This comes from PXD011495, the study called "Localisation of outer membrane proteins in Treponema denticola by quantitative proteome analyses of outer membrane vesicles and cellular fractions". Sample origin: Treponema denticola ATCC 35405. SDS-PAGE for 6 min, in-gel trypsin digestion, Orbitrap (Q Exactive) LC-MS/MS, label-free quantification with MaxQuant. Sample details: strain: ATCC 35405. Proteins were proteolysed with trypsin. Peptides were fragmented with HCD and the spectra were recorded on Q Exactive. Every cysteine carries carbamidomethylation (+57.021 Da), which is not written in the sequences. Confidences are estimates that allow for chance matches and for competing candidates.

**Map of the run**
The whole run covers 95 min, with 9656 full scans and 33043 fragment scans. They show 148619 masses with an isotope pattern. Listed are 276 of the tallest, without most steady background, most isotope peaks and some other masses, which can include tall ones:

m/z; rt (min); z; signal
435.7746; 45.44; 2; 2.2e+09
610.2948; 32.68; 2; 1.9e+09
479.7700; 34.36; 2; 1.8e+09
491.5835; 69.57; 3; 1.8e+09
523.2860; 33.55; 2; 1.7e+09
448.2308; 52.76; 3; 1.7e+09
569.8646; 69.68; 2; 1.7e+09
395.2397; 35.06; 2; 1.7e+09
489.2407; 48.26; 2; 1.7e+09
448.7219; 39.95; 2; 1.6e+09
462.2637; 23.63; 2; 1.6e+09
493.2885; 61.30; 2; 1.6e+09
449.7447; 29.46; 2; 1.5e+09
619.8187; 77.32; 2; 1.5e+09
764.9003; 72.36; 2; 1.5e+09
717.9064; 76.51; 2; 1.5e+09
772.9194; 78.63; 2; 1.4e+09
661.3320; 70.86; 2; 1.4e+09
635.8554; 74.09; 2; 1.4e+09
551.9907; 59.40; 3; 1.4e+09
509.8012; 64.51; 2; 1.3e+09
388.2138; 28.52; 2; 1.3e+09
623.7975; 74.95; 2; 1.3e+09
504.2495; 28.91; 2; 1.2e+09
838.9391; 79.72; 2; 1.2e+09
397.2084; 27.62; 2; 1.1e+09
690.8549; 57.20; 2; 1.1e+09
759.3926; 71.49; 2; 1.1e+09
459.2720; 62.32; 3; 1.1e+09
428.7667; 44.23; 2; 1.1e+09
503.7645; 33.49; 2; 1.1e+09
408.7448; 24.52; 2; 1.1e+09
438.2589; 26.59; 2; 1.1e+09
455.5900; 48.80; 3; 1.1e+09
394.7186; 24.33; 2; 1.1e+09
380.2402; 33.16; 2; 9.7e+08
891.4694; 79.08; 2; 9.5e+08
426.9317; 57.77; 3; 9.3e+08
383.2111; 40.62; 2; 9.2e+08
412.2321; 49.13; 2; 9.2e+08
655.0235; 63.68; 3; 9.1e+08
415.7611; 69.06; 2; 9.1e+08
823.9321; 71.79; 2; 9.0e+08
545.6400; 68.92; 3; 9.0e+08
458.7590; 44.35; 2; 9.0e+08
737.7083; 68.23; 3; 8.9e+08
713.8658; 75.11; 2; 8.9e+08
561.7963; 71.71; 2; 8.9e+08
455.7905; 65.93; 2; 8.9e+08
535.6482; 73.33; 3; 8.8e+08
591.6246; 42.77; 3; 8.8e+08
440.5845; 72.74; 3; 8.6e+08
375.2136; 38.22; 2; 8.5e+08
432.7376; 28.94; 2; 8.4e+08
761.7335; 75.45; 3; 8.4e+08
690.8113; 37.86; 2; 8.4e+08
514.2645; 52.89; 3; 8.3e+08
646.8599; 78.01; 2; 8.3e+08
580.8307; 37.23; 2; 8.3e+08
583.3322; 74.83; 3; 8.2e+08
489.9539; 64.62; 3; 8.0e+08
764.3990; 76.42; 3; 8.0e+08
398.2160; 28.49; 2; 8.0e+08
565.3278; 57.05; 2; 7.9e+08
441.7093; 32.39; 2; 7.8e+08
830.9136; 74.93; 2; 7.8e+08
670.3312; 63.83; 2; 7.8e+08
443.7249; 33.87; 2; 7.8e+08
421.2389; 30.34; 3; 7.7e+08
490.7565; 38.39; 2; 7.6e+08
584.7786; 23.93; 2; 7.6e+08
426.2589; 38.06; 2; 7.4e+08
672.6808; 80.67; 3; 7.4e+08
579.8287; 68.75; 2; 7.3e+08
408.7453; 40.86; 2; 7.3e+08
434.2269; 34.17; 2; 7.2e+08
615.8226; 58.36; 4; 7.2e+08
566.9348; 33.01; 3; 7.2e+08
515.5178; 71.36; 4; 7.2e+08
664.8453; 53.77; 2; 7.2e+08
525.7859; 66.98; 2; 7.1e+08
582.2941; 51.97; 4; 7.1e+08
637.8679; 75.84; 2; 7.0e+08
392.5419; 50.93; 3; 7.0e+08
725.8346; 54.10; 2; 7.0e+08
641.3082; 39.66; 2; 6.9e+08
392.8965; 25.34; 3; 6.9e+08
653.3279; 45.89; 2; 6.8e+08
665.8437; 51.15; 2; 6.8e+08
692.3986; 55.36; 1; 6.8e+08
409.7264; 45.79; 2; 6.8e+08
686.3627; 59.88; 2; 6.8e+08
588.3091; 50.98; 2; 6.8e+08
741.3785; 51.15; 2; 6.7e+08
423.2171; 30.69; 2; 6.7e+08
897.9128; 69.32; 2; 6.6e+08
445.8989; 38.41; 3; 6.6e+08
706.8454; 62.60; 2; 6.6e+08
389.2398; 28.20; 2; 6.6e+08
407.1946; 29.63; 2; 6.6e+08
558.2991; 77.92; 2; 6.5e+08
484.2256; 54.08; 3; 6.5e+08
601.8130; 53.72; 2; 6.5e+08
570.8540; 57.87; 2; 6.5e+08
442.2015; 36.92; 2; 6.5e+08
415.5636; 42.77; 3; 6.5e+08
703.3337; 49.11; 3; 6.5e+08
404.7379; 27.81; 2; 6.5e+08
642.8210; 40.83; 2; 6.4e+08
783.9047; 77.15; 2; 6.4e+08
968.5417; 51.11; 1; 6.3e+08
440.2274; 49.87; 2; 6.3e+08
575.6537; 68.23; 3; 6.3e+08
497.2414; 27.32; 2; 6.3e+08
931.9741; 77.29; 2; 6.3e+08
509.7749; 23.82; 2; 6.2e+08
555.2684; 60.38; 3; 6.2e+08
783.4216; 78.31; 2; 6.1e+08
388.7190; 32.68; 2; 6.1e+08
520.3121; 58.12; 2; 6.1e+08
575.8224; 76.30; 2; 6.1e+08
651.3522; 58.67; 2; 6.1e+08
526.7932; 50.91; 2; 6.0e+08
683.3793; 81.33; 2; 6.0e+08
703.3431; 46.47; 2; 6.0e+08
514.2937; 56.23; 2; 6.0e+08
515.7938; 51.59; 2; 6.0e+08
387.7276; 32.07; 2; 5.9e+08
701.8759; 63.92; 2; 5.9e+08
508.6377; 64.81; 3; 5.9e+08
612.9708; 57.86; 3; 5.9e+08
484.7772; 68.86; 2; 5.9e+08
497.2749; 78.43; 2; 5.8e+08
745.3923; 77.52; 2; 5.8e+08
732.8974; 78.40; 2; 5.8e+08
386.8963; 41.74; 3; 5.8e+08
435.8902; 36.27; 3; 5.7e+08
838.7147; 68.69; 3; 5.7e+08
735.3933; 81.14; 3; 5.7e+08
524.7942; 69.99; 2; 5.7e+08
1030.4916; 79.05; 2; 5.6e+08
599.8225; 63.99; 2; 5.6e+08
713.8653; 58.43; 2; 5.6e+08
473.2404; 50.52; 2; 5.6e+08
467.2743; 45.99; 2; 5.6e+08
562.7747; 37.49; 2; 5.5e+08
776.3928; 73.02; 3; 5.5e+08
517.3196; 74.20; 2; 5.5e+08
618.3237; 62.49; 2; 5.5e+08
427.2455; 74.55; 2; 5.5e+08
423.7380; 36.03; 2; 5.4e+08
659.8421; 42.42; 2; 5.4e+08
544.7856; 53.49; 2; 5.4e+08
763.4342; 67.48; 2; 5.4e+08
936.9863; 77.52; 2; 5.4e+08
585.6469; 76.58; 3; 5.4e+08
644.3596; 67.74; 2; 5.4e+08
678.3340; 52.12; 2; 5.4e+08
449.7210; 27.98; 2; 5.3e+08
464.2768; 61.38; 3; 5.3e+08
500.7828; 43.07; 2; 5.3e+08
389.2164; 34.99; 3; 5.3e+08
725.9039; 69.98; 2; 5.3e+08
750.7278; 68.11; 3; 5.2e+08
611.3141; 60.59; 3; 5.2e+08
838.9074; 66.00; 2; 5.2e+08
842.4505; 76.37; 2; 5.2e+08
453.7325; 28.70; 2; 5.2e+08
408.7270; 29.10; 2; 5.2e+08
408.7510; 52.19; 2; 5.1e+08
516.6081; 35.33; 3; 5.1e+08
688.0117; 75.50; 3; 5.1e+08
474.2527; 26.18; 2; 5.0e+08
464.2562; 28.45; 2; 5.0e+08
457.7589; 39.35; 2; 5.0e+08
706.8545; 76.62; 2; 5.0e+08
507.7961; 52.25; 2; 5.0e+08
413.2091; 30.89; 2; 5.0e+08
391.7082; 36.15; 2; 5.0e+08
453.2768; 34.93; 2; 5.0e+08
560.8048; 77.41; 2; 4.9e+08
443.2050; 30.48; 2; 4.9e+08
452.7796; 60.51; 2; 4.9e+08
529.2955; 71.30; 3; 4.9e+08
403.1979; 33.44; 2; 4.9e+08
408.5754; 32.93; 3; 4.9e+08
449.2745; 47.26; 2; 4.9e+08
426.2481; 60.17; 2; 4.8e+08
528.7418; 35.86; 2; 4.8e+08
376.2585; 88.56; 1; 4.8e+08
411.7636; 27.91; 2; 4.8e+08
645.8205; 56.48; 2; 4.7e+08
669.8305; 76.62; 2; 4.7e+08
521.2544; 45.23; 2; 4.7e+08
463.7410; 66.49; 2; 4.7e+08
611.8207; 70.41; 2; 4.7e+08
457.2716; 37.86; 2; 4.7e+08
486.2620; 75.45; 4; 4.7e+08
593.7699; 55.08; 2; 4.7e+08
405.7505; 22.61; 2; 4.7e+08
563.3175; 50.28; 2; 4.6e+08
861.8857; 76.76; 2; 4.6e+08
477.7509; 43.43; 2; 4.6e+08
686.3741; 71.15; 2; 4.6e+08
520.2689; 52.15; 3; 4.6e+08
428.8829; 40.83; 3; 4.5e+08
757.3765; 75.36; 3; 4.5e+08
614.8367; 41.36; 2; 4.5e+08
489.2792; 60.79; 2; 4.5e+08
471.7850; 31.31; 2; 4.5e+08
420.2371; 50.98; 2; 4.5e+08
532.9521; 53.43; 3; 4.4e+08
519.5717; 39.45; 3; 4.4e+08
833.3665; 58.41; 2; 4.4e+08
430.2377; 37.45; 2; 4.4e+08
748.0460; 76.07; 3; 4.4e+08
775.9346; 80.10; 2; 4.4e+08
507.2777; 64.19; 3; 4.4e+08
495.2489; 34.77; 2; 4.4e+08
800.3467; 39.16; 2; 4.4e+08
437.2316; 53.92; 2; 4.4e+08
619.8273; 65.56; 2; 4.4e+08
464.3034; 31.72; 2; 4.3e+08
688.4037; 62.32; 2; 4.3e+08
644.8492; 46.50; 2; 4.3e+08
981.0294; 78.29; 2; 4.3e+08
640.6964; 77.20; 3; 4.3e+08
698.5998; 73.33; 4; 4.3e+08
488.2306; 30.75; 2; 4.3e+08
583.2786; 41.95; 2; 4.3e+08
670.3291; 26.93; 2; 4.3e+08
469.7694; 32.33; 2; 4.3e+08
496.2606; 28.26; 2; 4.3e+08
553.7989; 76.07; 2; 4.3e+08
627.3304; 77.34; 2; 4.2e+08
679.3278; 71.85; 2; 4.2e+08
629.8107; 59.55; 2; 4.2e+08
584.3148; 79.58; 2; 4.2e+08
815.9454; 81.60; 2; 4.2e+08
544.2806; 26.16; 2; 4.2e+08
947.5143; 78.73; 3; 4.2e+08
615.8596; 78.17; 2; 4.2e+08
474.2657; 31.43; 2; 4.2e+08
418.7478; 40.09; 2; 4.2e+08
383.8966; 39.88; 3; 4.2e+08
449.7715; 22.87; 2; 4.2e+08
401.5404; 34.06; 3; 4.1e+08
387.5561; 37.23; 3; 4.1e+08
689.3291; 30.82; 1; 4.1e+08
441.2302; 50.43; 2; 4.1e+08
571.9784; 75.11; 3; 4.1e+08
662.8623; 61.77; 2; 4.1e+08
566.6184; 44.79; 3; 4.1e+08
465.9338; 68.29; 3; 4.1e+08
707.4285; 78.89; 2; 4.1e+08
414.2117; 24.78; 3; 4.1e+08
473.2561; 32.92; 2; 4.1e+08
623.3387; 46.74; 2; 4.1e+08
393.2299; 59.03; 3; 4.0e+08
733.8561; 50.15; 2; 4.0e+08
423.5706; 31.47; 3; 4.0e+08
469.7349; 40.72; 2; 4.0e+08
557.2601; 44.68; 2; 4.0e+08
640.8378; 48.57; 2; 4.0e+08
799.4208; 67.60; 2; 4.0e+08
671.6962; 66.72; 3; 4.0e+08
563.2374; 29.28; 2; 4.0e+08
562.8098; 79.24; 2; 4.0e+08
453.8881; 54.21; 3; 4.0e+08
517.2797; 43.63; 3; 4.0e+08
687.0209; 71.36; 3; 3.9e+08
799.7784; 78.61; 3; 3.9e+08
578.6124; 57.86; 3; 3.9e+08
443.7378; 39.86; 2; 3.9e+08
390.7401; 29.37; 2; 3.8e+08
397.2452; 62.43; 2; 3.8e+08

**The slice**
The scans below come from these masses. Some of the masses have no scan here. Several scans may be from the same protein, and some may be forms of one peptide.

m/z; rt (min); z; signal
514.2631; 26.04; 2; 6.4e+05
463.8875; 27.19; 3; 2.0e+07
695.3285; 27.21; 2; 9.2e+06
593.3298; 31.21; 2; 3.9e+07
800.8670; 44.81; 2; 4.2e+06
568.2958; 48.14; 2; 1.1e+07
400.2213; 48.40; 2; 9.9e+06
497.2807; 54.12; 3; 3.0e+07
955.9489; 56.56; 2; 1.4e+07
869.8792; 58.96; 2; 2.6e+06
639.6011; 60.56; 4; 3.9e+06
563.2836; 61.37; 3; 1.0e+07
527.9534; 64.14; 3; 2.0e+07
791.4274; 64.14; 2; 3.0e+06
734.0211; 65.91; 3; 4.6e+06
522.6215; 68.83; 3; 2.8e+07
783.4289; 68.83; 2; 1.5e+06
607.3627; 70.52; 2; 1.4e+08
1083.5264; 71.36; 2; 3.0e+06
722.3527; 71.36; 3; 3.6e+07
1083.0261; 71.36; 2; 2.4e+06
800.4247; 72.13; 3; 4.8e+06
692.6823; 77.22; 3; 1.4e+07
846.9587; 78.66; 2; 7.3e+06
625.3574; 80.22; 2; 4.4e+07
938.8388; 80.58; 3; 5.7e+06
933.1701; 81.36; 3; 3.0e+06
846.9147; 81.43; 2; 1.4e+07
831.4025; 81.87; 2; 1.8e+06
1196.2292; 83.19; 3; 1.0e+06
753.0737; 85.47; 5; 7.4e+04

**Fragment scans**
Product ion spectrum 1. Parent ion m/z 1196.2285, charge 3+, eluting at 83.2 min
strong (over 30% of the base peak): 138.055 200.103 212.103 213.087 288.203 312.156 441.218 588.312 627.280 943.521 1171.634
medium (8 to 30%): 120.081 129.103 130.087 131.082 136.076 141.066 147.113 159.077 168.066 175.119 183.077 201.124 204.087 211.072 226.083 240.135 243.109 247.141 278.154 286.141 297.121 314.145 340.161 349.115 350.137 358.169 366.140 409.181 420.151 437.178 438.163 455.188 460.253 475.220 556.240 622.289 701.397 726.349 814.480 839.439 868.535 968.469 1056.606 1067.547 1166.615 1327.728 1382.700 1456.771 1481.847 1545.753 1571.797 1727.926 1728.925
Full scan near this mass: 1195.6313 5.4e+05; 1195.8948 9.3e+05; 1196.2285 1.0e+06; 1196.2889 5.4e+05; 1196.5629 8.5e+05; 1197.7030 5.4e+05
Labelled peaks: 120.081 [immonium F], 129.103 [y1-H2O], 130.087 [y1-NH3], 131.082 [a2], 136.076 [immonium Y], 141.066 [b2-H2O], 147.113 [y1], 159.077 [b2], 212.103 [b3-H2O], 278.154 [y2], 286.141 [VAD internal], 312.156 [PDV internal], 314.145 [y5 2+], 340.161 [b4-H2O], 350.137 [ADY internal], 358.169 [b4], 441.218 [y3], 455.188 [b5-NH3], 475.220 [PDVY internal], 556.240 [y4], 622.289 [PDVYF internal], 627.280 [y5], 726.349 [y6], 839.439 [y7], 968.469 [y8], 1067.547 [y9], 1166.615 [y10], 1382.700 [y12], 1545.753 [y13]
Best match: GTAQNPDVYFQAAEASN(deam)KFYTDVVEIVADYMK isolated at M+1
Match confidence: about even, 50%
Other contenders: GTAQN(deam)PDVYFQAAEASNKFYTDVVEIVADYMK isolated at M+1 (less likely, 25%); GTAQNPDVYFQ(deam)AAEASNKFYTDVVEIVADYMK isolated at M+1 (less likely, 10%)
From: Pyruvate-ferredoxin oxidoreductase (TDE_2198, Q73KL9)

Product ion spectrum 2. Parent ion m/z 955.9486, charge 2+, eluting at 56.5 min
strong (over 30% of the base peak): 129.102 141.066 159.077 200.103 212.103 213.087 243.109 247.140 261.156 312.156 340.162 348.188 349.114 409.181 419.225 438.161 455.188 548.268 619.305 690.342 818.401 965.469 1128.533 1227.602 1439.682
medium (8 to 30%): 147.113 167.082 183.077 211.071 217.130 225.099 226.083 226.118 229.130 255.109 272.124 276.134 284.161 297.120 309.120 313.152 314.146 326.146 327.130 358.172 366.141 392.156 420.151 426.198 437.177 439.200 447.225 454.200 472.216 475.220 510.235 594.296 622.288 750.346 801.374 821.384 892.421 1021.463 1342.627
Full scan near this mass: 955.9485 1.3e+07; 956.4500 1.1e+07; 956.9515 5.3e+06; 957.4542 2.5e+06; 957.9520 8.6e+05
Labelled peaks: 129.102 [y1-H2O], 141.066 [b2-H2O], 147.113 [y1], 159.077 [b2], 200.103 [AQ internal], 212.103 [b3-H2O], 213.087 [PD internal], 243.109 [QN internal], 261.156 [y2], 272.124 [AAE internal], 276.134 [FQ internal], 312.156 [PDV internal], 314.146 [AQN internal], 327.130 [NPD internal], 340.162 [b4-H2O], 348.188 [y3], 358.172 [b4], 419.225 [y4], 426.198 [NPDV internal], 439.200 [YFQ internal], 454.200 [b5-H2O], 455.188 [b5-NH3], 472.216 [b5], 475.220 [PDVY internal], 510.235 [YFQA internal], 548.268 [y5], 619.305 [y6], 622.288 [PDVYF internal], 690.342 [y7], 750.346 [PDVYFQ internal], 801.374 [y8-NH3], 818.401 [y8], 965.469 [y9], 1128.533 [y10], 1227.602 [y11], 1342.627 [y12], 1439.682 [y13]
Best match: GTAQNPDVYFQAAEASNK
Match confidence: almost certain, 99%
Other contenders: none
From: Pyruvate-ferredoxin oxidoreductase (TDE_2198, Q73KL9)

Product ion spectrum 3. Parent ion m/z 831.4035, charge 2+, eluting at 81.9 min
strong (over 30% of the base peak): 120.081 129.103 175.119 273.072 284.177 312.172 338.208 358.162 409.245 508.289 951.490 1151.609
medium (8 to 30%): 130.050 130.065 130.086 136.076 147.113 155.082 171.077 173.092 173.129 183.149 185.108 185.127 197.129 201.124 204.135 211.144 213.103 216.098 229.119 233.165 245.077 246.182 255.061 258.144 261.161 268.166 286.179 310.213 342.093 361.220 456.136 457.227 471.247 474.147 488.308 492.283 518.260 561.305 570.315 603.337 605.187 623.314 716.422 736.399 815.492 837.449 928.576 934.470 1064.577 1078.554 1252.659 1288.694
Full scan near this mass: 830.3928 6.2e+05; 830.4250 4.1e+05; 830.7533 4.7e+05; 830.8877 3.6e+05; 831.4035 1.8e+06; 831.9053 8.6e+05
Labelled peaks: -
Best match: unassigned

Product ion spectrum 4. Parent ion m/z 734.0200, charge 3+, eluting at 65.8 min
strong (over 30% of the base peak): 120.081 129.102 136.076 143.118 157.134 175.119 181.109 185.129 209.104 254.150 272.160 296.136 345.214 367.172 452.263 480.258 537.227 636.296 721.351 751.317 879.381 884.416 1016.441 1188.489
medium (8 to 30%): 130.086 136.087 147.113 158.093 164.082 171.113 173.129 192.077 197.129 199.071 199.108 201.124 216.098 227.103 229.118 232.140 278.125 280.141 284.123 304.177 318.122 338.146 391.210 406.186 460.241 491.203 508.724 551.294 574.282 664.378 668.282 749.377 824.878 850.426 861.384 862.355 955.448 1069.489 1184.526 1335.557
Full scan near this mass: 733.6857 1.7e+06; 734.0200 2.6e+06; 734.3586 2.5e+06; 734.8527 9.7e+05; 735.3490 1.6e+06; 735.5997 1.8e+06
Labelled peaks: 120.081 [immonium F], 157.134 [a2], 158.093 [y1-NH3], 173.129 [LS-CO internal], 175.119 [y1], 181.109 [AH-CO internal], 185.129 [b2], 201.124 [LS internal], 209.104 [AH internal], 254.150 [b3-H2O], 272.160 [b3], 278.125 [SAH-H2O internal], 280.141 [AHA internal], 296.136 [SAH internal], 318.122 [y2-NH3], 367.172 [SAHA internal], 406.186 [y3], 452.263 [a5], 480.258 [b5], 508.724 [y8 2+], 537.227 [y4], 551.294 [b6], 636.296 [y5], 664.378 [b7], 668.282 [y11 2+], 751.317 [y6], 824.878 [y14 2+], 862.355 [y7-NH3], 879.381 [y7], 955.448 [y17-H2O 2+], 1016.441 [y8], 1188.489 [y10], 1335.557 [y11]
Best match: ALSAHALSIFGDHQDVMACR isolated at M+1
Match confidence: almost certain, 99%
Other contenders: none
From: Pyruvate-ferredoxin oxidoreductase (TDE_2198, Q73KL9)

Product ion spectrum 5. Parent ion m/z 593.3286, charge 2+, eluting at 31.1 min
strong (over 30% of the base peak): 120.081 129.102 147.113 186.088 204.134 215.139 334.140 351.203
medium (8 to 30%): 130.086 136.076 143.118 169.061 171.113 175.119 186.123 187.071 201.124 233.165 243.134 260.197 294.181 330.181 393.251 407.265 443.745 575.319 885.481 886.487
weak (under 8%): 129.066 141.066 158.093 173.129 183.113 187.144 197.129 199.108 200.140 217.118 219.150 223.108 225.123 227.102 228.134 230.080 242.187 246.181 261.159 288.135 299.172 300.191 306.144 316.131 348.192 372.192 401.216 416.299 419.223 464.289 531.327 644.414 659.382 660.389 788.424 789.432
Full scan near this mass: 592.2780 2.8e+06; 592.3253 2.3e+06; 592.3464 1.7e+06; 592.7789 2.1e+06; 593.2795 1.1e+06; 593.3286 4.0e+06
Labelled peaks: 158.093 [a2], 169.061 [b2-NH3], 175.119 [y1], 186.088 [b2], 299.172 [b3], 416.299 [y3], 531.327 [y4], 659.382 [y5], 660.389 [y5 isotope], 788.424 [y6], 789.432 [y6 isotope], 885.481 [y7], 886.487 [y7 isotope]
Best match: ANLPEQDKLR isolated at M+2
Match confidence: highly likely, 90%
Other contenders: none
From: WD40 repeat domain-containing protein (TDE_2184, Q73KN3)

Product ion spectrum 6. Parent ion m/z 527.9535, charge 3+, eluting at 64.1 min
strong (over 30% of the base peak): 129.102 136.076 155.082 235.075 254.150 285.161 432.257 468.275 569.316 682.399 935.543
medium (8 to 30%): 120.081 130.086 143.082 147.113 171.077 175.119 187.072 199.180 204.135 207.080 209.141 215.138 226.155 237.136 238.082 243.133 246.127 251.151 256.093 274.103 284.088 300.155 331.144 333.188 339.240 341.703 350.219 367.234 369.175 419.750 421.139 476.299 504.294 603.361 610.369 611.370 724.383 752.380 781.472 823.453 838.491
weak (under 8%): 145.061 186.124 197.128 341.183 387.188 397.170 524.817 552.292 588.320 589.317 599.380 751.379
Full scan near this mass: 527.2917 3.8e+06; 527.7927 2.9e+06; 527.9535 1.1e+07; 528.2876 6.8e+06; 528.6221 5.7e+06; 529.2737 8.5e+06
Labelled peaks: 145.061 [SG internal], 155.082 [PG internal], 171.077 [b2-CH4SO], 175.119 [y1], 187.072 [GE internal], 207.080 [a2], 209.141 [HV-CO internal], 215.138 [EL-CO internal], 235.075 [b2], 237.136 [HV internal], 243.133 [EL internal], 251.151 [LH internal], 254.150 [PGV internal], 256.093 [SGE-H2O internal], 274.103 [SGE internal], 285.161 [y5 2+], 300.155 [GEL internal], 333.188 [y3], 341.703 [y6 2+], 350.219 [VLH internal], 367.234 [LPGV internal], 387.188 [SGEL internal], 419.750 [y8 2+], 421.139 [b4], 432.257 [y4], 468.275 [y9 2+], 504.294 [PGVLH internal], 524.817 [y10 2+], 552.292 [y5-NH3], 569.316 [y5], 603.361 [PGVLHV internal], 682.399 [y6], 781.472 [y7], 838.491 [y8], 935.543 [y9]
Best match: M(ox)SGELLPGVLHVSAR
Match confidence: almost certain, 99%
Other contenders: none
From: Pyruvate-ferredoxin oxidoreductase (TDE_2198, Q73KL9)

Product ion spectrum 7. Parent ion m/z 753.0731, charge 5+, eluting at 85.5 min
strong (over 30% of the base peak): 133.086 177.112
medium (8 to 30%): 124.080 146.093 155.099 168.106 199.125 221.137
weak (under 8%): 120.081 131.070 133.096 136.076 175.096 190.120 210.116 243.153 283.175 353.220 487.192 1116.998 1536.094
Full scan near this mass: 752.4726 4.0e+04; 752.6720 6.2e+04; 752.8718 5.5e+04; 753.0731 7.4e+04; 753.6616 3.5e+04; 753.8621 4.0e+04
Labelled peaks: -
Best match: none found

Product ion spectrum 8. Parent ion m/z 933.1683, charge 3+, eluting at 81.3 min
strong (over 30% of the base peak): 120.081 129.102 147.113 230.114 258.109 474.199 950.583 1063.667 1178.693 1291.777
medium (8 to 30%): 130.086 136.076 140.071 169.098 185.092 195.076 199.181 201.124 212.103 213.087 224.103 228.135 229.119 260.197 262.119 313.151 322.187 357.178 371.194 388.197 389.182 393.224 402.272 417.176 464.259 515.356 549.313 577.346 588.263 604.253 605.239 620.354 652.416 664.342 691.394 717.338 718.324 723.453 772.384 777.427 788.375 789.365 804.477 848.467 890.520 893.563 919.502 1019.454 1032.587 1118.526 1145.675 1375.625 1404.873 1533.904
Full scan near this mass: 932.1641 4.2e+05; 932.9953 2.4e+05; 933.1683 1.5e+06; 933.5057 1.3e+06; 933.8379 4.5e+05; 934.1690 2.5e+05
Labelled peaks: 120.081 [immonium F], 129.102 [y1-H2O], 130.086 [y1-NH3], 147.113 [y1], 201.124 [ID-CO internal], 212.103 [b2-H2O], 213.087 [b2-NH3], 228.135 [VQ internal], 229.119 [ID internal], 230.114 [b2], 258.109 [QE internal], 260.197 [y2], 262.119 [GFG internal], 322.187 [IAH internal], 357.178 [VQE internal], 371.194 [QEI internal], 393.224 [AHLA internal], 402.272 [y4], 417.176 [b4-NH3], 474.199 [b5-NH3], 515.356 [y5], 604.253 [b6-H2O], 605.239 [b6-NH3], 652.416 [y6], 717.338 [b7-H2O], 718.324 [b7-NH3], 723.453 [y7], 788.375 [b8-H2O], 789.365 [b8-NH3], 893.563 [y9], 950.583 [y10], 1063.667 [y11], 1118.526 [b12-H2O], 1178.693 [y12], 1291.777 [y13], 1375.625 [b14-H2O], 1404.873 [y14], 1533.904 [y15]
Best match: QTGFGMLASGSVQEIIDLGGIAHLAAIK
Match confidence: almost certain, 99%
Other contenders: none
From: Pyruvate-ferredoxin oxidoreductase (TDE_2198, Q73KL9)

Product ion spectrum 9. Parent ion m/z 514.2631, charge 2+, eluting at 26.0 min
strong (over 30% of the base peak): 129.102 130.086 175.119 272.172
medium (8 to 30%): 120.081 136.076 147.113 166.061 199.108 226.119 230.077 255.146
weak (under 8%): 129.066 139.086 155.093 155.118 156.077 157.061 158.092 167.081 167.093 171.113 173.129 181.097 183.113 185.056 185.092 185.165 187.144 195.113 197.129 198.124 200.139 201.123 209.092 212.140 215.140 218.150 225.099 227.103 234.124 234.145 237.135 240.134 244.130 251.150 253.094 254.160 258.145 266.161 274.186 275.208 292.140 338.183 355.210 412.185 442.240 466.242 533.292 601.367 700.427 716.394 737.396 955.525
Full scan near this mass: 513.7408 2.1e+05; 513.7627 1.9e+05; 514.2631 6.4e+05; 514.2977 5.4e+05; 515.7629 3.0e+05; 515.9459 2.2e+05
Labelled peaks: -
Best match: no confident match

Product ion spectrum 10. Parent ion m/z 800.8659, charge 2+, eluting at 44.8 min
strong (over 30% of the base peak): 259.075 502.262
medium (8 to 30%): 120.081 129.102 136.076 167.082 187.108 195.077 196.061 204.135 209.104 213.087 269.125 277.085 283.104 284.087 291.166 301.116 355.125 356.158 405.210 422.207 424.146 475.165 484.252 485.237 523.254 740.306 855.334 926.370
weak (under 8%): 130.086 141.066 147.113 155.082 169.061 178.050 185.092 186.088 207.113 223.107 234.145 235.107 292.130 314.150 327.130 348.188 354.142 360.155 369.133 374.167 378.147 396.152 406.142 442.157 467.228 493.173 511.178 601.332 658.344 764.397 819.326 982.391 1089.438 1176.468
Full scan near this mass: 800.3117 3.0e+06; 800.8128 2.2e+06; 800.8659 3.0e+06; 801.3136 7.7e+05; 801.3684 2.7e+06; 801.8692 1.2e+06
Labelled peaks: 120.081 [immonium F], 129.102 [y1-H2O], 130.086 [y1-NH3], 136.076 [immonium Y], 147.113 [y1], 155.082 [PG internal], 169.061 [b2-NH3], 186.088 [b2], 234.145 [y2], 269.125 [PGN internal], 283.104 [b3-H2O], 284.087 [b3-NH3], 292.130 [SGF internal], 301.116 [b3], 348.188 [y3], 354.142 [b4-H2O], 355.125 [b4-NH3], 356.158 [PGNS internal], 405.210 [y4], 442.157 [b5-NH3], 467.228 [GFYV internal], 484.252 [y5-H2O], 485.237 [y5-NH3], 502.262 [y5], 601.332 [y6], 764.397 [y7], 819.326 [b9-H2O], 982.391 [b10-H2O]
Best match: QGDASSSGFYVPGNSK
Match confidence: almost certain, 99%
Other contenders: none
From: WD40 repeat domain-containing protein (TDE_2184, Q73KN3)
Likely co-fragmented peptide: EM(ox)FSYADGCTMSGK [z=2] - 204.135 [y2], 277.085 [b2], 291.166 [y3], 422.207 [y4], 523.254 [y5], 740.306 [y7], 855.334 [y8], 926.370 [y9], 1089.438 [y10], 1176.468 [y11]

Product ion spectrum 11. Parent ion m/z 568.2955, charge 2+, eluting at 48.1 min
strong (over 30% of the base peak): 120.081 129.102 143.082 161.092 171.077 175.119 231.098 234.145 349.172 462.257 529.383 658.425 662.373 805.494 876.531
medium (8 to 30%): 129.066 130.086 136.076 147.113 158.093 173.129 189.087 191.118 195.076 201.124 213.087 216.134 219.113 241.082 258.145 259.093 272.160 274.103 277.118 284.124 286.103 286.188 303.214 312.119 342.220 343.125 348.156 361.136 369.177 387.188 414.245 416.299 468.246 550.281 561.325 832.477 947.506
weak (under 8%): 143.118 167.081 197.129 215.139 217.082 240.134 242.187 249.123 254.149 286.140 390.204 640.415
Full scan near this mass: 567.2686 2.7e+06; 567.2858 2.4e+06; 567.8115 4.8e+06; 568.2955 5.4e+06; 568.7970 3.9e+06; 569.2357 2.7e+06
Labelled peaks: 129.102 [y1-H2O], 130.086 [y1-NH3], 147.113 [y1], 161.092 [a2], 171.077 [b2-H2O], 189.087 [b2], 216.134 [y2-H2O], 234.145 [y2], 272.160 [y5-H2O 2+], 274.103 [TDG internal], 286.103 [b3-H2O], 286.140 [DGI internal], 343.125 [b4-H2O], 349.172 [y3], 361.136 [b4], 387.188 [TDGI internal], 462.257 [y4], 561.325 [y5], 662.373 [y6], 832.477 [y8], 947.506 [y9]
Best match: STDGITVLDSK
Match confidence: almost certain, 99%
Other contenders: none
From: WD40 repeat domain-containing protein (TDE_2184, Q73KN3)

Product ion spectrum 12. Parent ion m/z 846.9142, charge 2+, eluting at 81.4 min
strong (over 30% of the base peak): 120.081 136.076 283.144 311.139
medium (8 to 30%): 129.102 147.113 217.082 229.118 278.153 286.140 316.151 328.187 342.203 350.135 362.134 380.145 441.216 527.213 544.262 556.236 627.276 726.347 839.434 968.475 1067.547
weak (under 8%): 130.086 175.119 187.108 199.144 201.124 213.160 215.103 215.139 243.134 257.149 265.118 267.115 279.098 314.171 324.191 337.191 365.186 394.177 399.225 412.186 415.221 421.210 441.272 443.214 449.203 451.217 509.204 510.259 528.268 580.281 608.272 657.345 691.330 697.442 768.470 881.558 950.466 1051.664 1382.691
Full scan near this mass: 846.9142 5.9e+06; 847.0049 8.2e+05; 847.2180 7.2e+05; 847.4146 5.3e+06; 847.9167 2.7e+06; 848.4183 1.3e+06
Labelled peaks: 120.081 [immonium F], 129.102 [y1-H2O], 130.086 [y1-NH3], 136.076 [immonium Y], 147.113 [y1], 187.108 [DV-CO internal], 199.144 [VV internal], 201.124 [VE-CO internal], 213.160 [IV internal], 215.103 [DV internal], 215.139 [EI-CO internal], 217.082 [TD internal], 229.118 [VE internal], 243.134 [EI internal], 265.118 [YT internal], 278.153 [y2], 279.098 [DY internal], 283.144 [a2], 286.140 [VAD internal], 311.139 [b2], 314.171 [DVV internal], 316.151 [TDV internal], 324.191 [VEI-H2O internal], 328.187 [VVE internal], 342.203 [VEI internal], 350.135 [ADY internal], 362.134 [YTD-H2O internal], 380.145 [YTD internal], 394.177 [b3-H2O], 399.225 [IVAD internal], 412.186 [b3], 415.221 [TDVV internal], 441.216 [y3], 441.272 [VVEI internal], 443.214 [DVVE internal], 449.203 [VADY internal], 509.204 [b4-H2O], 527.213 [b4], 608.272 [b5-H2O], 627.276 [y5], 726.347 [y6], 839.434 [y7], 950.466 [y8-H2O], 968.475 [y8], 1067.547 [y9], 1382.691 [y12]
Best match: FYTDVVEIVADYMK
Match confidence: almost certain, 99%
Other contenders: none
From: Pyruvate-ferredoxin oxidoreductase (TDE_2198, Q73KL9)

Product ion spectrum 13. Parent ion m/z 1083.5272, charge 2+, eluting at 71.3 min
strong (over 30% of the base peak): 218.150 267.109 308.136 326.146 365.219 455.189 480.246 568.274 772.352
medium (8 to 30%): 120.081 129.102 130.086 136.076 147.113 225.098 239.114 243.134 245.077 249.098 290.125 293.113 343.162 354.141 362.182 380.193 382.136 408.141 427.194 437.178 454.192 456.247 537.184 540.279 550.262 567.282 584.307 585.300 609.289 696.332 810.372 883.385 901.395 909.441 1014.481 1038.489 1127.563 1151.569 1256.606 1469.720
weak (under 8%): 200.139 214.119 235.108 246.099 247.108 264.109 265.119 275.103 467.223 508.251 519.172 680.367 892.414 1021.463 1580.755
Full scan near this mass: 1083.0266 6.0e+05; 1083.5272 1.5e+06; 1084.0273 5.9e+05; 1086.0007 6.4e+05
Labelled peaks: 120.081 [immonium F], 129.102 [y1-H2O], 130.086 [y1-NH3], 136.076 [immonium Y], 147.113 [y1], 200.139 [y2-H2O], 214.119 [NV internal], 218.150 [y2], 225.098 [SH internal], 239.114 [HE-CO internal], 243.134 [EL internal], 245.077 [ED internal], 249.098 [HE-H2O internal], 265.119 [EY-CO internal], 267.109 [HE internal], 275.103 [EY-H2O internal], 293.113 [EY internal], 308.136 [b3-H2O], 326.146 [b3], 343.162 [NVE internal], 354.141 [SHE internal], 362.182 [HEL-H2O internal], 365.219 [y3], 380.193 [HEL internal], 408.141 [YED internal], 427.194 [a4], 437.178 [b4-H2O], 455.189 [b4], 456.247 [NVEL internal], 467.223 [SHEL internal], 480.246 [y4], 508.251 [HELQ internal], 537.184 [EYED internal], 540.279 [a5], 550.262 [b5-H2O], 567.282 [b10-H2O 2+], 568.274 [b5], 609.289 [y5], 696.332 [b6], 772.352 [y6], 810.372 [b7], 883.385 [y7-H2O], 892.414 [b8-NH3], 901.395 [y7], 909.441 [b8], 1014.481 [y8], 1021.463 [b9-NH3], 1038.489 [b9], 1127.563 [y9], 1151.569 [b10], 1256.606 [y10], 1469.720 [y12], 1580.755 [y13-NH3]
Best match: TSHELQNVELIEYEDFAK isolated at M+1
Match confidence: almost certain, 99%
Other contenders: none
From: Pyruvate-ferredoxin oxidoreductase (TDE_2198, Q73KL9)

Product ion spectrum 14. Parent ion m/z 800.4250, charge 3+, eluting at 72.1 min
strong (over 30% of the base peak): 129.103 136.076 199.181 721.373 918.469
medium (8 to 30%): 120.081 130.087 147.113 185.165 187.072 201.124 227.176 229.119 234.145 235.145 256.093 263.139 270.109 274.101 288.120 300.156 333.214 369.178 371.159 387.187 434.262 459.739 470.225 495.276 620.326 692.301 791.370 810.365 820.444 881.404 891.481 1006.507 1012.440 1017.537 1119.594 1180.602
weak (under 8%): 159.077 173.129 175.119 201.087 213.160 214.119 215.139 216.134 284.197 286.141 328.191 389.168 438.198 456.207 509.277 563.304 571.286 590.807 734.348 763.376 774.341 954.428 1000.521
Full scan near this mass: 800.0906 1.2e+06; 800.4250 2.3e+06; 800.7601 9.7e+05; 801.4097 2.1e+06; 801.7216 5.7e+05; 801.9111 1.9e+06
Labelled peaks: 129.103 [y1-H2O], 130.087 [y1-NH3], 136.076 [immonium Y], 147.113 [y1], 159.077 [TG internal], 173.129 [VT-CO internal], 185.165 [VI-CO internal], 187.072 [DA internal], 199.181 [a2], 201.124 [VT internal], 213.160 [VI internal], 214.119 [NV internal], 216.134 [y2-H2O], 227.176 [b2], 229.119 [ID internal], 234.145 [y2], 235.145 [VY-CO internal], 263.139 [VY internal], 270.109 [TGE-H2O internal], 284.197 [b3], 286.141 [DAV internal], 288.120 [TGE internal], 300.156 [IDA internal], 333.214 [y3], 387.187 [DAVT internal], 389.168 [TGET internal], 434.262 [y4], 459.739 [b8 2+], 509.277 [b9 2+], 563.304 [y5], 590.807 [b10 2+], 620.326 [y6], 721.373 [y7], 820.444 [y8], 891.481 [y9], 918.469 [b8], 1000.521 [b9-NH3], 1006.507 [y10], 1017.537 [b9], 1119.594 [y11], 1180.602 [b10]
Best match: IIGYKDNNVYVIDAVTGETVSK isolated at M+1
Match confidence: almost certain, 99%
Other contenders: none
From: WD40 repeat domain-containing protein (TDE_2184, Q73KN3)

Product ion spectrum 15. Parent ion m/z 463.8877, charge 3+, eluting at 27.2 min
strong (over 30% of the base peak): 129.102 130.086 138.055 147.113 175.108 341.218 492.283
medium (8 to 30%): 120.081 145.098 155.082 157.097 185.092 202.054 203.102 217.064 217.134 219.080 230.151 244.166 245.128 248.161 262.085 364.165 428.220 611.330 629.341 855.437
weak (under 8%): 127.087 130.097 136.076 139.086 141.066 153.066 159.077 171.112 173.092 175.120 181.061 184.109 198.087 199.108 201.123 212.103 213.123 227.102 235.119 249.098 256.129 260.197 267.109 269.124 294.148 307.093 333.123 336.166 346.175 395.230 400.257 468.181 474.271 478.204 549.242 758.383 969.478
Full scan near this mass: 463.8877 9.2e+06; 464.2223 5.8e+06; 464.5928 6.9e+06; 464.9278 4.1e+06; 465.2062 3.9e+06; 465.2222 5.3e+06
Labelled peaks: 120.081 [immonium F], 129.102 [y1-H2O], 130.086 [y1-NH3], 145.098 [TA-CO internal], 147.113 [y1], 155.082 [TA-H2O internal], 173.092 [TA internal], 175.108 [a2], 184.109 [NP-CO internal], 185.092 [b2-H2O], 199.108 [PE-CO internal], 203.102 [b2], 212.103 [NP internal], 217.134 [PF-CO internal], 219.080 [AM(ox) internal], 227.102 [PE internal], 230.151 [y2-H2O], 235.119 [HP internal], 245.128 [PF internal], 248.161 [y2], 249.098 [EH-H2O internal], 256.129 [b3-H2O], 262.085 [M(ox)N internal], 267.109 [EH internal], 333.123 [AM(ox)N internal], 346.175 [PFT internal], 364.165 [PEH internal], 395.230 [y3], 428.220 [y7 2+], 474.271 [y4-H2O], 478.204 [NPEH internal], 492.283 [y4], 611.330 [y5-H2O], 629.341 [y5], 758.383 [y6], 855.437 [y7], 969.478 [y8]
Best match: TTAM(ox)NPEHPFTK
Match confidence: almost certain, 99%
Other contenders: none
From: Pyruvate-ferredoxin oxidoreductase (TDE_2198, Q73KL9)

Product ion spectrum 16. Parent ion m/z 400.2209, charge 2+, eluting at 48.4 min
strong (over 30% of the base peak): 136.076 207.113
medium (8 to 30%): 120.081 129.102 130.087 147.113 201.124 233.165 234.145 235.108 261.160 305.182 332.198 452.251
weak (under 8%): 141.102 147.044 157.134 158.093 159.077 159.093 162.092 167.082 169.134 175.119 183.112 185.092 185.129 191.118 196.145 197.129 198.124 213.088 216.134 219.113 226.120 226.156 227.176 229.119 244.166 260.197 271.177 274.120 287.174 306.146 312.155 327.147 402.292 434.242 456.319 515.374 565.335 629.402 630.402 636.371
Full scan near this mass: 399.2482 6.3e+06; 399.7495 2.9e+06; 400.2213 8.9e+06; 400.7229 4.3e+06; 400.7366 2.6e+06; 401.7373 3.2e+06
Labelled peaks: 120.081 [immonium F], 129.102 [y1-H2O], 130.087 [y1-NH3], 136.076 [immonium Y], 147.113 [y1], 157.134 [AL-CO internal], 159.077 [AS internal], 185.129 [AL internal], 191.118 [FA-CO internal], 207.113 [a2], 216.134 [y2-H2O], 219.113 [FA internal], 233.165 [LF-CO internal], 234.145 [y2], 235.108 [b2], 261.160 [LF internal], 287.174 [y3-H2O], 305.182 [y3], 306.146 [FAS internal], 332.198 [ALF internal], 434.242 [y4-H2O], 452.251 [y4], 565.335 [y5], 636.371 [y6]
Best match: YALFASK
Match confidence: almost certain, 99%
Other contenders: none
From: WD40 repeat domain-containing protein (TDE_2184, Q73KN3)

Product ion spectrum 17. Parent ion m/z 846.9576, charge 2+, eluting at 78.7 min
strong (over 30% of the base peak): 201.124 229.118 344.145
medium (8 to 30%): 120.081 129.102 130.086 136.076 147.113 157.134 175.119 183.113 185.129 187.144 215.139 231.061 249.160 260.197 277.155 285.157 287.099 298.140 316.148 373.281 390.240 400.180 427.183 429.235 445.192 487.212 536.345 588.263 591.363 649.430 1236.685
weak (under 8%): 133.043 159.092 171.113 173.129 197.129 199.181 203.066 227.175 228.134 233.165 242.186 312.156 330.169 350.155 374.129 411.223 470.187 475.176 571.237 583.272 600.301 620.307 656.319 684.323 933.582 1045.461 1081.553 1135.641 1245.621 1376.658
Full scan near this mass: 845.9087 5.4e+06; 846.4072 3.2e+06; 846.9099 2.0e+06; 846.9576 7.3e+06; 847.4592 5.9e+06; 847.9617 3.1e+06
Labelled peaks: 129.102 [y1-H2O], 130.086 [y1-NH3], 136.076 [immonium Y], 147.113 [y1], 187.144 [IT-CO internal], 197.129 [IT-H2O internal], 199.181 [IL-CO internal], 201.124 [a2], 203.066 [SD internal], 215.139 [IT internal], 227.175 [IL internal], 228.134 [NI internal], 229.118 [b2], 231.061 [DD internal], 242.186 [y2-H2O], 249.160 [LY-CO internal], 260.197 [y2], 277.155 [LY internal], 285.157 [GNI internal], 287.099 [DGN internal], 312.156 [DIT-H2O internal], 316.148 [a3], 330.169 [DIT internal], 344.145 [b3], 373.281 [y3], 374.129 [SDGN internal], 390.240 [ILY internal], 400.180 [DGNI internal], 445.192 [DDIT internal], 536.345 [y4], 649.430 [y5], 933.582 [y8], 1135.641 [y10], 1236.685 [y11]
Best match: IDDITSDGNILYILK
Match confidence: almost certain, 99%
Other contenders: none
From: WD40 repeat domain-containing protein (TDE_2184, Q73KN3)

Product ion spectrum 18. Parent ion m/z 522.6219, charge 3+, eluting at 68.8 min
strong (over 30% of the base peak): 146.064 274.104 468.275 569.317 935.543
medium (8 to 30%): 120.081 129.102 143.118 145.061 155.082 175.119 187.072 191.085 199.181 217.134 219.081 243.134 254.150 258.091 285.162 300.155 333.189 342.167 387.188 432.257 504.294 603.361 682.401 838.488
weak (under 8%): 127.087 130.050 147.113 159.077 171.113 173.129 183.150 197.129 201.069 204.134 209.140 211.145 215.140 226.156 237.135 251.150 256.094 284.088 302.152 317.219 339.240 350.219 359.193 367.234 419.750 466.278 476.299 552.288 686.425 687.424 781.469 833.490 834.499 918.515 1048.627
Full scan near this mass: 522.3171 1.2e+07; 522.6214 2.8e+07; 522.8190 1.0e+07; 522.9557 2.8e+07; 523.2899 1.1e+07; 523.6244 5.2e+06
Relative to scan 6, the neutral mass is about 15.99 Da lighter. Shared peaks include that scan's y5, y5 2+, y6, y7, y8, y8 2+, y9 and y9 2+. Moved by the same mass: that scan's b2 to 219.081.
Labelled peaks: 127.087 [PG-CO internal], 145.061 [SG internal], 155.082 [PG internal], 159.077 [SA internal], 175.119 [y1], 183.150 [LP-CO internal], 187.072 [GE internal], 191.085 [a2], 201.069 [b2-H2O], 209.140 [HV-CO internal], 211.145 [LP internal], 215.140 [EL-CO internal], 219.081 [b2], 237.135 [HV internal], 243.134 [EL internal], 251.150 [LH internal], 254.150 [PGV internal], 256.094 [SGE-H2O internal], 258.091 [b3-H2O], 274.104 [SGE internal], 285.162 [y5 2+], 300.155 [GEL internal], 333.189 [y3], 350.219 [VLH internal], 367.234 [LPGV internal], 387.188 [SGEL internal], 419.750 [y8 2+], 432.257 [y4], 468.275 [y9 2+], 504.294 [PGVLH internal], 552.288 [y5-NH3], 569.317 [y5], 603.361 [PGVLHV internal], 682.401 [y6], 781.469 [y7], 838.488 [y8], 918.515 [y9-NH3], 935.543 [y9], 1048.627 [y10]
Best match: MSGELLPGVLHVSAR
Match confidence: almost certain, 99%
Other contenders: none
From: Pyruvate-ferredoxin oxidoreductase (TDE_2198, Q73KL9)

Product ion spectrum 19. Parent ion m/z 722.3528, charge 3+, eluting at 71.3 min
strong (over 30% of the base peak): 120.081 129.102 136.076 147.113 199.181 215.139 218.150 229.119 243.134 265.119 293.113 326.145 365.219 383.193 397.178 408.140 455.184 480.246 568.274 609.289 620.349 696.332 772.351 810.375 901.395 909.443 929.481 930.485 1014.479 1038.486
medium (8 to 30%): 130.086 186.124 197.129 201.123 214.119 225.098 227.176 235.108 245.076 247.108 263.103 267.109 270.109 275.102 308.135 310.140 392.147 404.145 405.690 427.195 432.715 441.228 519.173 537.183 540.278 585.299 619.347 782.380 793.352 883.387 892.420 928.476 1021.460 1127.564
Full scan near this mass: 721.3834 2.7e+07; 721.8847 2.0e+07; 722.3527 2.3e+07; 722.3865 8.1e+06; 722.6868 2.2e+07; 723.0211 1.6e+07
Labelled peaks: 120.081 [immonium F], 129.102 [y1-H2O], 130.086 [y1-NH3], 136.076 [immonium Y], 147.113 [y1], 186.124 [NV-CO internal], 199.181 [LI-CO internal], 201.123 [y2-NH3], 214.119 [NV internal], 215.139 [EL-CO internal], 218.150 [y2], 225.098 [SH internal], 227.176 [LI internal], 229.119 [VE internal], 235.108 [DF-CO internal], 243.134 [EL internal], 245.076 [ED internal], 263.103 [DF internal], 265.119 [EY-CO internal], 267.109 [HE internal], 275.102 [EY-H2O internal], 293.113 [EY internal], 308.135 [b3-H2O], 326.145 [b3], 365.219 [y3], 392.147 [EDF internal], 397.178 [b7-NH3 2+], 405.690 [b7 2+], 408.140 [YED internal], 427.195 [a4], 455.184 [b4], 480.246 [y4], 537.183 [EYED internal], 540.278 [a5], 568.274 [b5], 609.289 [y5], 696.332 [b6], 772.351 [y6], 782.380 [a7], 793.352 [b7-NH3], 810.375 [b7], 883.387 [y7-H2O], 892.420 [b8-NH3], 901.395 [y7], 909.443 [b8], 1014.479 [y8], 1021.460 [b9-NH3], 1038.486 [b9], 1127.564 [y9]
Best match: TSHELQNVELIEYEDFAK
Match confidence: almost certain, 99%
Other contenders: none
From: Pyruvate-ferredoxin oxidoreductase (TDE_2198, Q73KL9)

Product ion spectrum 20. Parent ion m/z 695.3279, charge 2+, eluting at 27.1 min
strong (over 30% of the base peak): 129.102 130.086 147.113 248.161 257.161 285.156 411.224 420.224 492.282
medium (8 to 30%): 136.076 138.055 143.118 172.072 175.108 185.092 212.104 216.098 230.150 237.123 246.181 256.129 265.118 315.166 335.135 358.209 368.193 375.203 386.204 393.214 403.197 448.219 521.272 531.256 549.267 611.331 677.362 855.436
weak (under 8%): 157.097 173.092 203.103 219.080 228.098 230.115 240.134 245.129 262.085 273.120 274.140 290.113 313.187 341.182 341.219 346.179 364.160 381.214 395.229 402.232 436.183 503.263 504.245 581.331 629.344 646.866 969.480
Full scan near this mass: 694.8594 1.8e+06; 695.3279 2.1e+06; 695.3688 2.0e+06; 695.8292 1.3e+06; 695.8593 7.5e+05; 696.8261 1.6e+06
The same neutral mass as scan 15, in a different charge state and at about the same time. Recurring here: that scan's b2, y1, y2, y3, y4, y5, y7 and y8.
Labelled peaks: 129.102 [y1-H2O], 130.086 [y1-NH3], 147.113 [y1], 175.108 [a2], 185.092 [b2-H2O], 203.103 [b2], 230.150 [y2-H2O], 248.161 [y2], 256.129 [b3-H2O], 274.140 [b3], 346.179 [PFT internal], 364.160 [PEH internal], 395.229 [y3], 492.282 [y4], 611.331 [y5-H2O], 629.344 [y5], 855.436 [y7], 969.480 [y8]
Best match: TTAM(ox)NPEHPFTK
Match confidence: almost certain, 99%
Other contenders: none
From: Pyruvate-ferredoxin oxidoreductase (TDE_2198, Q73KL9)

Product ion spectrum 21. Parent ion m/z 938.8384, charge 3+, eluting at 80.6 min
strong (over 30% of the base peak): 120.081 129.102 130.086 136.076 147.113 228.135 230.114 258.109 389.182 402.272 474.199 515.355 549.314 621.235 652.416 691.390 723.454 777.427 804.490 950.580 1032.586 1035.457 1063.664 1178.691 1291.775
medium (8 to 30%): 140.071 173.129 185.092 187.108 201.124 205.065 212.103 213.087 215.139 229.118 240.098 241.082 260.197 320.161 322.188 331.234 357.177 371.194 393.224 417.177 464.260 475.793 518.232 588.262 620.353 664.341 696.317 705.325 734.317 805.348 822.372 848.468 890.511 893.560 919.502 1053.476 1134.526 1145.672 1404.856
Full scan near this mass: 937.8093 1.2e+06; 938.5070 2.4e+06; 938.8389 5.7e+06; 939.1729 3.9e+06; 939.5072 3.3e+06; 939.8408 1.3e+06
Labelled peaks: 120.081 [immonium F], 129.102 [y1-H2O], 130.086 [y1-NH3], 147.113 [y1], 187.108 [SV internal], 201.124 [ID-CO internal], 205.065 [GM(ox) internal], 212.103 [b2-H2O], 213.087 [b2-NH3], 228.135 [VQ internal], 229.118 [ID internal], 230.114 [b2], 240.098 [QE-H2O internal], 258.109 [QE internal], 260.197 [y2], 322.188 [IAH internal], 331.234 [y3], 357.177 [VQE internal], 371.194 [QEI internal], 393.224 [AHLA internal], 402.272 [y4], 417.177 [b4-NH3], 474.199 [b5-NH3], 475.793 [y10 2+], 515.355 [y5], 621.235 [b6-NH3], 652.416 [y6], 723.454 [y7], 734.317 [b7-NH3], 805.348 [b8-NH3], 893.560 [y9], 950.580 [y10], 1035.457 [b11-H2O], 1053.476 [b11], 1063.664 [y11], 1134.526 [b12-H2O], 1178.691 [y12], 1291.775 [y13], 1404.856 [y14]
Best match: QTGFGM(ox)LASGSVQEIIDLGGIAHLAAIK isolated at M+1
Match confidence: almost certain, 99%
Other contenders: none
From: Pyruvate-ferredoxin oxidoreductase (TDE_2198, Q73KL9)

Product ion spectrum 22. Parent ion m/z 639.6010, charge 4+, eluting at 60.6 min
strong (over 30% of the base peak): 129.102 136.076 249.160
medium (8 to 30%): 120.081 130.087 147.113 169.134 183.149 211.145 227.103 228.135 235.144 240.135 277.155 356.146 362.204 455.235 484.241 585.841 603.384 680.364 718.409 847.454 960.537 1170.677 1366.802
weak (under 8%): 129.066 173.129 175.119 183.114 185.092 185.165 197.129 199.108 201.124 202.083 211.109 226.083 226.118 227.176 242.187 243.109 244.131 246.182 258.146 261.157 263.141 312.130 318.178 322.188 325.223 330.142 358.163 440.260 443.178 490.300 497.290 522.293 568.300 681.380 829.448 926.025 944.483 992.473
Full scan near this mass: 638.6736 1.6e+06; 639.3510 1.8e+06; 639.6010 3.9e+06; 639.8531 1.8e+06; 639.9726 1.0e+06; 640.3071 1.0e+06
Labelled peaks: 129.102 [y1-H2O], 130.087 [y1-NH3], 136.076 [immonium Y], 147.113 [y1], 169.134 [PV-CO internal], 183.149 [PI-CO internal], 185.092 [SP internal], 197.129 [PV internal], 199.108 [PE-CO internal], 202.083 [NS internal], 211.145 [PI internal], 227.103 [PE internal], 227.176 [II internal], 228.135 [VQ internal], 235.144 [YV-CO internal], 240.135 [EK-H2O internal], 242.187 [LK internal], 243.109 [QN internal], 244.131 [y2-NH3], 249.160 [a2], 258.146 [EK internal], 261.157 [y2], 263.141 [YV internal], 277.155 [b2], 312.130 [QNS-H2O internal], 325.223 [KPV internal], 330.142 [QNS internal], 356.146 [PEE internal], 358.163 [IED internal], 362.204 [y3], 443.178 [SPEE internal], 484.241 [PEEK internal], 490.300 [y4], 568.300 [PIIED internal], 585.841 [y10 2+], 603.384 [y5], 680.364 [PEEKPV internal], 681.380 [PIIEDL internal], 718.409 [y6], 829.448 [y7-H2O], 847.454 [y7], 960.537 [y8], 1170.677 [y10], 1366.802 [y12]
Best match: IYVQNSPEEKPVPIIEDLKTNK isolated at M+1
Match confidence: almost certain, 98%
Other contenders: none
From: WD40 repeat domain-containing protein (TDE_2184, Q73KN3)

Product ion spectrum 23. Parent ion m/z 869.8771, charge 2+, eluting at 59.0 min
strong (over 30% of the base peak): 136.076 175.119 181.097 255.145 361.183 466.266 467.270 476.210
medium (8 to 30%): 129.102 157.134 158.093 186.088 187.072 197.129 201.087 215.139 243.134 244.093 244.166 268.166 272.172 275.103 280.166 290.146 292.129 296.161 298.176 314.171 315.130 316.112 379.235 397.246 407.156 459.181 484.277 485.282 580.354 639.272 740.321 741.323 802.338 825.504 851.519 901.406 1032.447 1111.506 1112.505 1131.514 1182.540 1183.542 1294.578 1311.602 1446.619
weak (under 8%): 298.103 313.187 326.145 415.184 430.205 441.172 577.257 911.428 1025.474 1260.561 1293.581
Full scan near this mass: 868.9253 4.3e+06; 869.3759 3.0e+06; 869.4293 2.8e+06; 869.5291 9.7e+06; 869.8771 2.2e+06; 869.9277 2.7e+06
Labelled peaks: -
Best match: unknown

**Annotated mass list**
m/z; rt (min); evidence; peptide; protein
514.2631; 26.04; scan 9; unassigned; -
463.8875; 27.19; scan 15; TTAM(ox)NPEHPFTK; Pyruvate-ferredoxin oxidoreductase (Q73KL9)
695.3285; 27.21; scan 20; TTAM(ox)NPEHPFTK; Pyruvate-ferredoxin oxidoreductase (Q73KL9)
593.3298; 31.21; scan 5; ANLPEQDKLR isolated at M+2; WD40 repeat domain-containing protein (Q73KN3)
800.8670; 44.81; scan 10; QGDASSSGFYVPGNSK; WD40 repeat domain-containing protein (Q73KN3)
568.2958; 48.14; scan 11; STDGITVLDSK; WD40 repeat domain-containing protein (Q73KN3)
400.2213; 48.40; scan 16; YALFASK; WD40 repeat domain-containing protein (Q73KN3)
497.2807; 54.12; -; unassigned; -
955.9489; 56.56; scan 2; GTAQNPDVYFQAAEASNK; Pyruvate-ferredoxin oxidoreductase (Q73KL9)
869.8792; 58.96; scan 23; unassigned; -
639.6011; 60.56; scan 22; IYVQNSPEEKPVPIIEDLKTNK isolated at M+1; WD40 repeat domain-containing protein (Q73KN3)
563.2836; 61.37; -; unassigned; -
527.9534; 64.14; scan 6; M(ox)SGELLPGVLHVSAR; Pyruvate-ferredoxin oxidoreductase (Q73KL9)
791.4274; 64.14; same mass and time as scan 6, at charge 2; M(ox)SGELLPGVLHVSAR; Pyruvate-ferredoxin oxidoreductase (Q73KL9)
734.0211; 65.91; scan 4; ALSAHALSIFGDHQDVMACR isolated at M+1; Pyruvate-ferredoxin oxidoreductase (Q73KL9)
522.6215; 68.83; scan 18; MSGELLPGVLHVSAR; Pyruvate-ferredoxin oxidoreductase (Q73KL9)
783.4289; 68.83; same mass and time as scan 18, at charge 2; MSGELLPGVLHVSAR; Pyruvate-ferredoxin oxidoreductase (Q73KL9)
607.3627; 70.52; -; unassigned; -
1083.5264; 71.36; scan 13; TSHELQNVELIEYEDFAK isolated at M+1; Pyruvate-ferredoxin oxidoreductase (Q73KL9)
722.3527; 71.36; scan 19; TSHELQNVELIEYEDFAK; Pyruvate-ferredoxin oxidoreductase (Q73KL9)
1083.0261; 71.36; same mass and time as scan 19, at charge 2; TSHELQNVELIEYEDFAK; Pyruvate-ferredoxin oxidoreductase (Q73KL9)
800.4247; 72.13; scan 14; IIGYKDNNVYVIDAVTGETVSK isolated at M+1; WD40 repeat domain-containing protein (Q73KN3)
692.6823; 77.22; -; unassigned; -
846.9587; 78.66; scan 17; IDDITSDGNILYILK; WD40 repeat domain-containing protein (Q73KN3)
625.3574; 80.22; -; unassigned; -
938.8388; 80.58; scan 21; QTGFGM(ox)LASGSVQEIIDLGGIAHLAAIK isolated at M+1; Pyruvate-ferredoxin oxidoreductase (Q73KL9)
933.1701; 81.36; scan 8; QTGFGMLASGSVQEIIDLGGIAHLAAIK; Pyruvate-ferredoxin oxidoreductase (Q73KL9)
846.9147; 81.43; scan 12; FYTDVVEIVADYMK; Pyruvate-ferredoxin oxidoreductase (Q73KL9)
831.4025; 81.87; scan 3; unassigned; -
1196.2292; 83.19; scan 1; GTAQNPDVYFQAAEASN(deam)KFYTDVVEIVADYMK isolated at M+1 (uncertain); Pyruvate-ferredoxin oxidoreductase (Q73KL9)
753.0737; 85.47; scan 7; unassigned; -

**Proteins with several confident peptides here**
- Scans 1, 2, 4, 6, 8, 12, 13, 15, 18, 19, 20 and 21: 8 peptides of Pyruvate-ferredoxin oxidoreductase (TDE_2198, Q73KL9). These scans cover residues 100-162, 176-193 and 205-248 of its 1201 residues.
- Scans 5, 10, 11, 14, 16, 17 and 22: 7 peptides of WD40 repeat domain-containing protein (TDE_2184, Q73KN3). These scans cover residues 119-128, 244-254, 321-342, 347-353, 375-390, 434-448 and 452-473 of its 726 residues.